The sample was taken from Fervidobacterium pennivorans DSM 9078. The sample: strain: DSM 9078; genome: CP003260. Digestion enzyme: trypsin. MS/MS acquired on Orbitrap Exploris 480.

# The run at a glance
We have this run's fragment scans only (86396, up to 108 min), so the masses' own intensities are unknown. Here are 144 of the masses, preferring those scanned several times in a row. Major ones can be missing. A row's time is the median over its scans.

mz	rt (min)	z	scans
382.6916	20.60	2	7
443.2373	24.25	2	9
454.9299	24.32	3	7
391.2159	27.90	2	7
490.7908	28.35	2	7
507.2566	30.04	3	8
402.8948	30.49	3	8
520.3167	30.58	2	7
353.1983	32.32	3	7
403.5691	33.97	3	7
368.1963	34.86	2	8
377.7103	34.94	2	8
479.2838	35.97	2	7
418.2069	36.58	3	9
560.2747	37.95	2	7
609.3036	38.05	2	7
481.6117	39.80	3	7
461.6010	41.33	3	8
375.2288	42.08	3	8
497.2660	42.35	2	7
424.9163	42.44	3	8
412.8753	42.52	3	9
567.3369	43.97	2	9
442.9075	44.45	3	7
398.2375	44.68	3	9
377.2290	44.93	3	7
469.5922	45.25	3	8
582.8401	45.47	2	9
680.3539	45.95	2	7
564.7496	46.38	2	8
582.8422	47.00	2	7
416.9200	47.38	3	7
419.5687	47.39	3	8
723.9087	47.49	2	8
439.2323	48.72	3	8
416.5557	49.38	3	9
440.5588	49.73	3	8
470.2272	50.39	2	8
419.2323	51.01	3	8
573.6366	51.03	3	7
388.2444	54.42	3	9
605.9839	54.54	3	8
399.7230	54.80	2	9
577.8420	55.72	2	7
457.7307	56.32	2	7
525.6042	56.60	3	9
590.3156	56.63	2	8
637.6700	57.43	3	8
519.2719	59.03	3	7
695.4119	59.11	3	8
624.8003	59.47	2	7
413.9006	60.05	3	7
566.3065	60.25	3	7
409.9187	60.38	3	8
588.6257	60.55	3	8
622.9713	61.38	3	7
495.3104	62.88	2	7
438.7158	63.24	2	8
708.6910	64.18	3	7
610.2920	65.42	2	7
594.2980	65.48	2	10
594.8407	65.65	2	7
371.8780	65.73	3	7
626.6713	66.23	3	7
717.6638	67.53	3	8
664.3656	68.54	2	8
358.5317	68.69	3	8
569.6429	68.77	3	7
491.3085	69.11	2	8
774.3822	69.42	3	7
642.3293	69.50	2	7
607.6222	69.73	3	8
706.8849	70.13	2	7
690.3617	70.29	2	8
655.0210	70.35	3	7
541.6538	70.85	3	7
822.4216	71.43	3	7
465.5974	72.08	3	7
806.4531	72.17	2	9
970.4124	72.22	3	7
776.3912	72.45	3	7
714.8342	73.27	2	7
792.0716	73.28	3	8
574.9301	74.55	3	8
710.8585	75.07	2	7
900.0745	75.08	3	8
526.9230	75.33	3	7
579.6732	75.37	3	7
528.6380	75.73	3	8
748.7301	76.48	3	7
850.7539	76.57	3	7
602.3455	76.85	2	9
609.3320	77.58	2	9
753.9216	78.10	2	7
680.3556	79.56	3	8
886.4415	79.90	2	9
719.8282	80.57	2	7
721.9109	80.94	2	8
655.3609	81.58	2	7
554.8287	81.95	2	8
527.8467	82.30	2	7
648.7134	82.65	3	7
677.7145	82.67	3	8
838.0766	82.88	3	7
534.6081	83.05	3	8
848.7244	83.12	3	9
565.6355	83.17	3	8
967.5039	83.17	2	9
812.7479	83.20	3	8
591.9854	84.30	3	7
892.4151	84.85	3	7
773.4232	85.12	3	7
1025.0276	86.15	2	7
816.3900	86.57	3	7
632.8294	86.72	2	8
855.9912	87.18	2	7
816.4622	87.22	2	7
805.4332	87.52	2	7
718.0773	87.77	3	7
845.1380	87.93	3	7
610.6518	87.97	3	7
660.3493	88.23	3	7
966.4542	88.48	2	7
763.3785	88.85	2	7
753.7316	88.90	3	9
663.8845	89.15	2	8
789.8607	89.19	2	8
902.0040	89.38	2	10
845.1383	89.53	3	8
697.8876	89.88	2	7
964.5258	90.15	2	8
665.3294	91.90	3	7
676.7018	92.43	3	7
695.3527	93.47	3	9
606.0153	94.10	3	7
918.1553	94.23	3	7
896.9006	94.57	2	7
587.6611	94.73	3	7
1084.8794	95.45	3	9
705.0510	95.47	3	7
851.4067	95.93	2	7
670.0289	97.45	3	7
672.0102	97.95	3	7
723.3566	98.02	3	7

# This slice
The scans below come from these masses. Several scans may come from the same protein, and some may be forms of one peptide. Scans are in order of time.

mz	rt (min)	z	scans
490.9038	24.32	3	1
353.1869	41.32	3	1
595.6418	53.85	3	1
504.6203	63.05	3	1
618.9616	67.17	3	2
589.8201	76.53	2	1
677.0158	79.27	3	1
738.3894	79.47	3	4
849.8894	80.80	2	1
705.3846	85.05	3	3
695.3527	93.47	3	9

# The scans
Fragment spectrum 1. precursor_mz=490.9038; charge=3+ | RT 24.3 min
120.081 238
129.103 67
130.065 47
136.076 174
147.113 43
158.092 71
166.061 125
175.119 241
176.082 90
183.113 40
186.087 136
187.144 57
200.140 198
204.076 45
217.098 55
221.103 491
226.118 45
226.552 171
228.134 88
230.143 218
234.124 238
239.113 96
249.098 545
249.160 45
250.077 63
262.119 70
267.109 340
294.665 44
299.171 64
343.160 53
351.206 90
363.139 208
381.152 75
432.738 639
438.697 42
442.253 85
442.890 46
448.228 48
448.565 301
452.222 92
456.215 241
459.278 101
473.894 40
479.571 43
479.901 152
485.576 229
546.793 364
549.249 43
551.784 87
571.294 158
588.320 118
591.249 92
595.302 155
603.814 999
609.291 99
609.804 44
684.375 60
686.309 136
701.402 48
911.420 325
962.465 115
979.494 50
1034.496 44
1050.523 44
Leading candidate: NFNAIPQHEGSEK
Est. probability: 90%
From: Fe-S oxidoreductase (Ferpe_0414, H9UAL1)
Fragment ions: 147.113 -> y1 | 549.249 -> y5 | 686.309 -> y6 | 911.420 -> y8 | 456.215 -> y8(2+) | 262.119 -> b2 | 129.103 -> y1-H2O | 234.124 -> a2 | 120.081 -> Imm-F
Probable co-eluting peptide: EHNIDYIEAGRR [z=3] - 175.119 -> y1 | 267.109 -> b2 | 381.152 -> b3 | 459.278 -> y4 | 588.320 -> y5 | 701.402 -> y6 | 979.494 -> y8

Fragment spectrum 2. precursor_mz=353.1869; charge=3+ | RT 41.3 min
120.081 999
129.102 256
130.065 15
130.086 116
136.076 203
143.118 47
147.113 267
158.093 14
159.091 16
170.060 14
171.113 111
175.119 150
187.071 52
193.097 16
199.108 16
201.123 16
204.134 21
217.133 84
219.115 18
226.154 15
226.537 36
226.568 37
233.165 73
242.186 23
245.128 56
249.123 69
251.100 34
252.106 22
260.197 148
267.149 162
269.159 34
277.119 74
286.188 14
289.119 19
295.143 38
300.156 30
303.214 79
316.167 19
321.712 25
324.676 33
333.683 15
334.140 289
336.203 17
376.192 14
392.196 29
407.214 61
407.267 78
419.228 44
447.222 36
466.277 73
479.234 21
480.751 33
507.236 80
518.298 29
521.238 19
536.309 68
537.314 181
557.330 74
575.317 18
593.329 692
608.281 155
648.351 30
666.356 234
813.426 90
Leading candidate: PFFEAYKR
Est. probability: 99%
From: Fe-S oxidoreductase (Ferpe_0414, H9UAL1)
Fragment ions: 175.119 -> y1 | 303.214 -> y2 | 466.277 -> y3 | 537.314 -> y4 | 269.159 -> y4(2+) | 666.356 -> y5 | 333.683 -> y5(2+) | 813.426 -> y6 | 407.214 -> y6(2+) | 480.751 -> y7(2+) | 245.128 -> b2 | 392.196 -> b3 | 521.238 -> b4 | 158.093 -> y1-NH3 | 286.188 -> y2-NH3 | 648.351 -> y5-H2O | 324.676 -> y5-H2O(2+) | 217.133 -> a2 | 249.123 -> internal FE-CO | 267.149 -> internal FF-CO | 277.119 -> internal FE | 295.143 -> internal FF | 120.081 -> Imm-F | 136.076 -> Imm-Y

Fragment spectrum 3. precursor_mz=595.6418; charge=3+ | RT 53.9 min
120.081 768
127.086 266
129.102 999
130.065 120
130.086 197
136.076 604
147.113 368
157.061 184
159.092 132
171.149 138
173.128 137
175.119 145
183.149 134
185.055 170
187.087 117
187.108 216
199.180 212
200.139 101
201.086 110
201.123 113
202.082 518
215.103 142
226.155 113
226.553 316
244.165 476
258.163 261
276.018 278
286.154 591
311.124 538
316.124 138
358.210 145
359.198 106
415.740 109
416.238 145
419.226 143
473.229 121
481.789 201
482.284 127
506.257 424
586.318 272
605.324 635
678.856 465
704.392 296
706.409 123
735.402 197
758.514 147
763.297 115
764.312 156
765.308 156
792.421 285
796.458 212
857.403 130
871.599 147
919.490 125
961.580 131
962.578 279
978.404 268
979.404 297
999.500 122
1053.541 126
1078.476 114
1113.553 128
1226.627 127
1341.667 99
Leading candidate: SNNLFRPC[Carbamidomethyl]PIIDNPK
Est. probability: 99%
From: Fe-S oxidoreductase (Ferpe_0414, H9UAL1)
Fragment ions: 147.113 -> y1 | 244.165 -> y2 | 358.210 -> y3 | 473.229 -> y4 | 586.318 -> y5 | 796.458 -> y7 | 1053.541 -> y9 | 605.324 -> y10(2+) | 678.856 -> y11(2+) | 735.402 -> y12(2+) | 792.421 -> y13(2+) | 202.082 -> b2 | 316.124 -> b3 | 129.102 -> y1-H2O | 130.086 -> y1-NH3 | 226.155 -> y2-H2O | 185.055 -> b2-NH3 | 120.081 -> Imm-F

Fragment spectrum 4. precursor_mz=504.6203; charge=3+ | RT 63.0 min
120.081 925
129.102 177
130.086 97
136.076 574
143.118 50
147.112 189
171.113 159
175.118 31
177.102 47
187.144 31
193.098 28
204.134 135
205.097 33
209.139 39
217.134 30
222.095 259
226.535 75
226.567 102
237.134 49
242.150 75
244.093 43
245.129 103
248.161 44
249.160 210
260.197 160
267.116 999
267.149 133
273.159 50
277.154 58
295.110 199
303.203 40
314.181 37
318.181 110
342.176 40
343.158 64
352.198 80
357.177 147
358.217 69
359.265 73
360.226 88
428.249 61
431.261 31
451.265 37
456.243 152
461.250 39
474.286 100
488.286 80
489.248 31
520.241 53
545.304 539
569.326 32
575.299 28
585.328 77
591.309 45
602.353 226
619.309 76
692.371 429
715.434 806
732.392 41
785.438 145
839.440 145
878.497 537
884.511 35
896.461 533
Leading candidate: unknown
Seems to contain ions of: IGFFGGAGVGK [z=2] - 147.112 -> y1 | 171.113 -> b2 | 204.134 -> y2 | 303.203 -> y3 | 318.181 -> b3 | 360.226 -> y4 | 431.261 -> y5 | 488.286 -> y6 | 545.304 -> y7 | 692.371 -> y8 | 839.440 -> y9 | 896.461 -> y10

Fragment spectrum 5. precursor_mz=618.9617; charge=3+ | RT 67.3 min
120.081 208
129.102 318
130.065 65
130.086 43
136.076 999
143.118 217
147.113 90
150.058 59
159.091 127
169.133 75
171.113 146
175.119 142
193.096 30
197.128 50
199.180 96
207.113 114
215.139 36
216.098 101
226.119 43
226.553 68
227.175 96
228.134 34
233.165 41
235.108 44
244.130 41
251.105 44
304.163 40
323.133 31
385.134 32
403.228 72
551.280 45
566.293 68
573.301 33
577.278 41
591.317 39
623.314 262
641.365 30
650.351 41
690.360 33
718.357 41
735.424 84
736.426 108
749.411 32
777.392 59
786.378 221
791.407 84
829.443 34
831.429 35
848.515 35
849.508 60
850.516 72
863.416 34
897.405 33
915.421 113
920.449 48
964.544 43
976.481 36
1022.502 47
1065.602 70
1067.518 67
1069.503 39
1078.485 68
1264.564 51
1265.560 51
Leading candidate: YADKLWYEYGYVER
Est. probability: 99%
From: Fe-S oxidoreductase (Ferpe_0414, H9UAL1)
Fragment ions: 175.119 -> y1 | 304.163 -> y2 | 403.228 -> y3 | 566.293 -> y4 | 623.314 -> y5 | 786.378 -> y6 | 915.421 -> y7 | 1078.485 -> y8 | 1264.564 -> y9 | 235.108 -> b2 | 591.317 -> b5 | 777.392 -> b6 | 1069.503 -> b8 | 897.405 -> y7-H2O | 573.301 -> b5-H2O | 207.113 -> a2 | 244.130 -> internal DK | 136.076 -> Imm-Y | 159.091 -> Imm-W | 1265.560 -> y9 isotope

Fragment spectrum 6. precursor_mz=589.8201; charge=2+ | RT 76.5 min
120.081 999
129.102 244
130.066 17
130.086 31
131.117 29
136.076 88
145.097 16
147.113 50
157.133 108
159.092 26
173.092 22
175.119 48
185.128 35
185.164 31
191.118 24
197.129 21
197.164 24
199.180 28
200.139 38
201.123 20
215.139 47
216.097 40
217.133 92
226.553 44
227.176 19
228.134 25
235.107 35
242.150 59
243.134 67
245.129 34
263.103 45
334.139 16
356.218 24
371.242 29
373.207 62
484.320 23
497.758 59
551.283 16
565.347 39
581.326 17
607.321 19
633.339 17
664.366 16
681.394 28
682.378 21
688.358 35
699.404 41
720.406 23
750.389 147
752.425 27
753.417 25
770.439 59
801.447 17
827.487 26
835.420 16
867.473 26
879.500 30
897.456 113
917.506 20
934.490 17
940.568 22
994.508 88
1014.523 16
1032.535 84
Leading candidate: AIPFSNNLFR
Est. probability: 50%
Close rivals: another sequence or form - 50%
From: Fe-S oxidoreductase (Ferpe_0414, H9UAL1), if the peptide is right
Fragment ions: 175.119 -> y1 | 750.389 -> y6 | 897.456 -> y7 | 994.508 -> y8 | 497.758 -> y8(2+) | 185.128 -> b2 | 157.133 -> a2 | 200.139 -> internal NL-CO | 217.133 -> internal PF-CO | 228.134 -> internal NL | 235.107 -> internal FS | 245.129 -> internal PF | 120.081 -> Imm-F

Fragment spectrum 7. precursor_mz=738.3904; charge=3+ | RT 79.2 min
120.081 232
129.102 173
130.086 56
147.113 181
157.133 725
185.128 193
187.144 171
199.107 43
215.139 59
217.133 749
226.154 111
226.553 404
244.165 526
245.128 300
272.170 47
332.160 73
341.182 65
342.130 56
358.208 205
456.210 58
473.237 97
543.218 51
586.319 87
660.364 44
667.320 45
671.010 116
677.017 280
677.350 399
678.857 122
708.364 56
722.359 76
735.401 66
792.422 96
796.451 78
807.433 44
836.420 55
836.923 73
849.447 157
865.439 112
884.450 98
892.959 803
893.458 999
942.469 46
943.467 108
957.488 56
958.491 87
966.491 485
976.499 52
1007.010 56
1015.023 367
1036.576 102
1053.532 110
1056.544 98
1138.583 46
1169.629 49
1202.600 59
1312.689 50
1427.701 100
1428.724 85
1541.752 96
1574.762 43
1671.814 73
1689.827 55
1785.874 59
Against scan 3, the neutral mass is about 428.25 Da heavier. Shared peaks include that scan's y3, y4, y5, y7, y9, y11(2+), y12(2+) and y13(2+).
Leading candidate: AIPFSNNLFRPC[Carbamidomethyl]PIIDNPK
Est. probability: 99%
From: Fe-S oxidoreductase (Ferpe_0414, H9UAL1)
Fragment ions: 147.113 -> y1 | 244.165 -> y2 | 358.208 -> y3 | 473.237 -> y4 | 586.319 -> y5 | 796.451 -> y7 | 1053.532 -> y9 | 678.857 -> y11(2+) | 735.401 -> y12(2+) | 792.422 -> y13(2+) | 849.447 -> y14(2+) | 892.959 -> y15(2+) | 966.491 -> y16(2+) | 1015.023 -> y17(2+) | 677.017 -> y17(3+) | 185.128 -> b2 | 129.102 -> y1-H2O | 130.086 -> y1-NH3 | 226.154 -> y2-H2O | 341.182 -> y3-NH3 | 456.210 -> y4-NH3 | 884.450 -> y15-NH3(2+) | 957.488 -> y16-H2O(2+) | 976.499 -> b17-H2O(2+) | 157.133 -> a2 | 217.133 -> internal PF-CO | 245.128 -> internal PF | 332.160 -> internal PFS | 120.081 -> Imm-F | 677.350 -> y17(3+) isotope | 893.458 -> y15(2+) isotope

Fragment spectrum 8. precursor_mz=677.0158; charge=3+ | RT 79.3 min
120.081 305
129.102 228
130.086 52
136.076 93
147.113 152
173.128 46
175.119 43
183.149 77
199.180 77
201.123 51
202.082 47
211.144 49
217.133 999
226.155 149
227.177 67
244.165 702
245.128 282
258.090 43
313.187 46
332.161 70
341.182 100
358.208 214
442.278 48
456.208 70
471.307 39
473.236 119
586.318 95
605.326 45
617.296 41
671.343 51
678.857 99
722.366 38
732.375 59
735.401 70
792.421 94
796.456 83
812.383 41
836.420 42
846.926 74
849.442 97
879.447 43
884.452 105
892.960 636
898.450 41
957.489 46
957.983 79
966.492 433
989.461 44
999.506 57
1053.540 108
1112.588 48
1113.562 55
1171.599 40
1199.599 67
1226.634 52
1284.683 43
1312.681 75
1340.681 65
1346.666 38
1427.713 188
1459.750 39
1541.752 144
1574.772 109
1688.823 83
Against scan 7, the neutral mass is about 184.12 Da lighter. The peaks in common include scan 7's y7, y9, y11(2+), y12(2+), y13(2+), y14(2+), y15(2+) and y16(2+).
Leading candidate: PFSNNLFRPC[Carbamidomethyl]PIIDNPK
Est. probability: 99%
From: Fe-S oxidoreductase (Ferpe_0414, H9UAL1)
Fragment ions: 147.113 -> y1 | 244.165 -> y2 | 358.208 -> y3 | 473.236 -> y4 | 586.318 -> y5 | 796.456 -> y7 | 1053.540 -> y9 | 605.326 -> y10(2+) | 678.857 -> y11(2+) | 735.401 -> y12(2+) | 792.421 -> y13(2+) | 849.442 -> y14(2+) | 892.960 -> y15(2+) | 966.492 -> y16(2+) | 245.128 -> b2 | 332.161 -> b3 | 617.296 -> b10(2+) | 722.366 -> b12(2+) | 836.420 -> b14(2+) | 129.102 -> y1-H2O | 130.086 -> y1-NH3 | 226.155 -> y2-H2O | 341.182 -> y3-NH3 | 456.208 -> y4-NH3 | 957.489 -> y16-H2O(2+) | 957.983 -> y16-NH3(2+) | 217.133 -> a2 | 671.343 -> prec-NH3(3+) | 183.149 -> internal PI-CO | 199.180 -> internal II-CO | 202.082 -> internal SN | 211.144 -> internal PI | 227.177 -> internal II | 258.090 -> internal PC[Carbamidomethyl] | 120.081 -> Imm-F

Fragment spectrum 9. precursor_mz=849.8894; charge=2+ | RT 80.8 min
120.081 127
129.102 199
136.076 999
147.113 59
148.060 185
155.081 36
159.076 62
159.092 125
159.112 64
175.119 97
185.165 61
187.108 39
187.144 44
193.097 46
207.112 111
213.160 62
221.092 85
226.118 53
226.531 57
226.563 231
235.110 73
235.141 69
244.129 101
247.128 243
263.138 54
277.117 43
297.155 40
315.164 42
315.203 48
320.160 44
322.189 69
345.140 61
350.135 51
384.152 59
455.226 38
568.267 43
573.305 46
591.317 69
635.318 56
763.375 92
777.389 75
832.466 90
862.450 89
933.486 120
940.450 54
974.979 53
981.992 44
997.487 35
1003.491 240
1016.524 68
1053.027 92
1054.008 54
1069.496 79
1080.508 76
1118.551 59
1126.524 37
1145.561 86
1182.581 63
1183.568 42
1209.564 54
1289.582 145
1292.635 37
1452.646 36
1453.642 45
Relative to scan 5, this peptide measures about 156.10 Da lighter. Recurring here: that scan's b2, b5, b6 and b8. Moved by the same mass: that scan's y2 to 148.060 (y1 here), y3 to 247.128 (y2 here).
Leading candidate: YADKLWYEYGYVE
Est. probability: 99%
From: Fe-S oxidoreductase (Ferpe_0414, H9UAL1)
Fragment ions: 148.060 -> y1 | 247.128 -> y2 | 235.110 -> b2 | 350.135 -> b3 | 591.317 -> b5 | 777.389 -> b6 | 940.450 -> b7 | 1069.496 -> b8 | 1289.582 -> b10 | 1452.646 -> b11 | 573.305 -> b5-H2O | 207.112 -> a2 | 315.164 -> internal ADK | 320.160 -> internal GYV | 384.152 -> internal YGY | 136.076 -> Imm-Y | 159.092 -> Imm-W | 1453.642 -> b11 isotope

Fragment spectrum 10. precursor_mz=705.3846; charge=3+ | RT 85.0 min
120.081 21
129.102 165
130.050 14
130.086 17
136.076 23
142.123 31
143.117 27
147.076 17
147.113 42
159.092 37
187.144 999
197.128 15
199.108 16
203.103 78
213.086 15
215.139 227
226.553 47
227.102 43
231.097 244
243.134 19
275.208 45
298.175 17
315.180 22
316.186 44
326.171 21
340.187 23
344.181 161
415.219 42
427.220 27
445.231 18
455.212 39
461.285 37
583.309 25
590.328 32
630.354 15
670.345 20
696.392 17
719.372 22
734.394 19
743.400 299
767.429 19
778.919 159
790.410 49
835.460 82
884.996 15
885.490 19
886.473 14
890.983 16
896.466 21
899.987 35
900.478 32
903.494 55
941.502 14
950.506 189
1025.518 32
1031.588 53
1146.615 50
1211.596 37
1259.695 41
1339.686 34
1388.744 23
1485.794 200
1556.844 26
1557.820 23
Leading candidate: TITELAPELDKLAEEWKK
Est. probability: 99%
From: Fe-S oxidoreductase (Ferpe_0414, H9UAL1)
Fragment ions: 147.113 -> y1 | 275.208 -> y2 | 461.285 -> y3 | 590.328 -> y4 | 719.372 -> y5 | 790.410 -> y6 | 903.494 -> y7 | 1031.588 -> y8 | 1146.615 -> y9 | 1259.695 -> y10 | 630.354 -> y10(2+) | 1388.744 -> y11 | 1485.794 -> y12 | 743.400 -> y12(2+) | 1556.844 -> y13 | 778.919 -> y13(2+) | 835.460 -> y14(2+) | 899.987 -> y15(2+) | 950.506 -> y16(2+) | 215.139 -> b2 | 316.186 -> b3 | 445.231 -> b4 | 129.102 -> y1-H2O | 130.086 -> y1-NH3 | 885.490 -> y7-H2O | 886.473 -> y7-NH3 | 734.394 -> y12-H2O(2+) | 890.983 -> y15-H2O(2+) | 941.502 -> y16-H2O(2+) | 197.128 -> b2-H2O | 298.175 -> b3-H2O | 427.220 -> b4-H2O | 187.144 -> a2 | 199.108 -> internal PE-CO | 203.103 -> internal TE-CO | 213.086 -> internal TE-H2O | 227.102 -> internal PE | 231.097 -> internal TE | 243.134 -> internal EL | 315.180 -> internal WK | 326.171 -> internal ITE-H2O | 340.187 -> internal PEL | 344.181 -> internal ITE | 415.219 -> internal TELA | 455.212 -> internal PELD | 583.309 -> internal PELDK | 696.392 -> internal PELDKL | 159.092 -> Imm-W

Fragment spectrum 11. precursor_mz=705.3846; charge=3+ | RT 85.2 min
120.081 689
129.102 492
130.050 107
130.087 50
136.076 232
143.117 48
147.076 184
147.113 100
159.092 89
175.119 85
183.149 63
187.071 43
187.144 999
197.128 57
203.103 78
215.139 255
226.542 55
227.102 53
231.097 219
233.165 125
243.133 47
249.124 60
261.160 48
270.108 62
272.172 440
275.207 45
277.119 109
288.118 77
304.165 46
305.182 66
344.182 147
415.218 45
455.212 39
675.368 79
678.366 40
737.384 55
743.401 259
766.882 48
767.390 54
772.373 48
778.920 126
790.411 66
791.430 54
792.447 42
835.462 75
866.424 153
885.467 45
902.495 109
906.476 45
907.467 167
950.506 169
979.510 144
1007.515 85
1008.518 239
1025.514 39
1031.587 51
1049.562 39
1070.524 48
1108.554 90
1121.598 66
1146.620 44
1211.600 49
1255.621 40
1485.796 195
The same precursor as scan 10 and at about the same time. The peaks in common include that scan's y6, y8, y9, y12, y12(2+), y13(2+), y14(2+) and y16(2+).
Leading candidate: TITELAPELDKLAEEWKK
Est. probability: 98%
From: Fe-S oxidoreductase (Ferpe_0414, H9UAL1)
Fragment ions: 147.113 -> y1 | 275.207 -> y2 | 790.411 -> y6 | 1031.587 -> y8 | 1146.620 -> y9 | 1485.796 -> y12 | 743.401 -> y12(2+) | 778.920 -> y13(2+) | 835.462 -> y14(2+) | 950.506 -> y16(2+) | 215.139 -> b2 | 129.102 -> y1-H2O | 130.087 -> y1-NH3 | 197.128 -> b2-H2O | 187.144 -> a2 | 344.182 -> internal ITE | 415.218 -> internal TELA | 455.212 -> internal PELD | 159.092 -> Imm-W

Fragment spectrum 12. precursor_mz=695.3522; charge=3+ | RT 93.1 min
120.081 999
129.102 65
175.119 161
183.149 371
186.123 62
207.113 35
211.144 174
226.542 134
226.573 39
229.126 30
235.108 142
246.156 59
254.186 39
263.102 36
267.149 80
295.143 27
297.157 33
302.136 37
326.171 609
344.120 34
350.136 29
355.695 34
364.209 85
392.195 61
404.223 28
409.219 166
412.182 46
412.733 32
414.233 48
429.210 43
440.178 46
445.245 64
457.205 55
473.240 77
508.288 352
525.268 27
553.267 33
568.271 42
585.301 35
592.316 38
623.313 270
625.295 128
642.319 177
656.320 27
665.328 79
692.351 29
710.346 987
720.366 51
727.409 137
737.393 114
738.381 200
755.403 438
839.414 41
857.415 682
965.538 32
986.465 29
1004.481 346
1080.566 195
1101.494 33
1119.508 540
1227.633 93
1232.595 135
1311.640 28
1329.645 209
Leading candidate: unassigned

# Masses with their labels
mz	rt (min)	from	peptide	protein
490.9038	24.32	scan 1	NFNAIPQHEGSEK	Fe-S oxidoreductase (H9UAL1)
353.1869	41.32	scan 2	PFFEAYKR	Fe-S oxidoreductase (H9UAL1)
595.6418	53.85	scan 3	SNNLFRPC[Carbamidomethyl]PIIDNPK	Fe-S oxidoreductase (H9UAL1)
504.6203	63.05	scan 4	unknown	-
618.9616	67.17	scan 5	YADKLWYEYGYVER	Fe-S oxidoreductase (H9UAL1)
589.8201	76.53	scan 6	AIPFSNNLFR (only a guess)	Fe-S oxidoreductase (H9UAL1), if the peptide is right
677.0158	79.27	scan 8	PFSNNLFRPC[Carbamidomethyl]PIIDNPK	Fe-S oxidoreductase (H9UAL1)
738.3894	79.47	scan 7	AIPFSNNLFRPC[Carbamidomethyl]PIIDNPK	Fe-S oxidoreductase (H9UAL1)
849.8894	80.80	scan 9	YADKLWYEYGYVE	Fe-S oxidoreductase (H9UAL1)
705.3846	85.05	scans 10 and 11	TITELAPELDKLAEEWKK	Fe-S oxidoreductase (H9UAL1)
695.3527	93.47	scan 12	unknown	-

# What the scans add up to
- Scans 1, 2, 3, 5, 7, 8, 9, 10 and 11: 8 peptides of Fe-S oxidoreductase (Ferpe_0414, H9UAL1). These scans cover residues 372-398 and 406-450 of its 482 residues. Scan 6 may belong here too.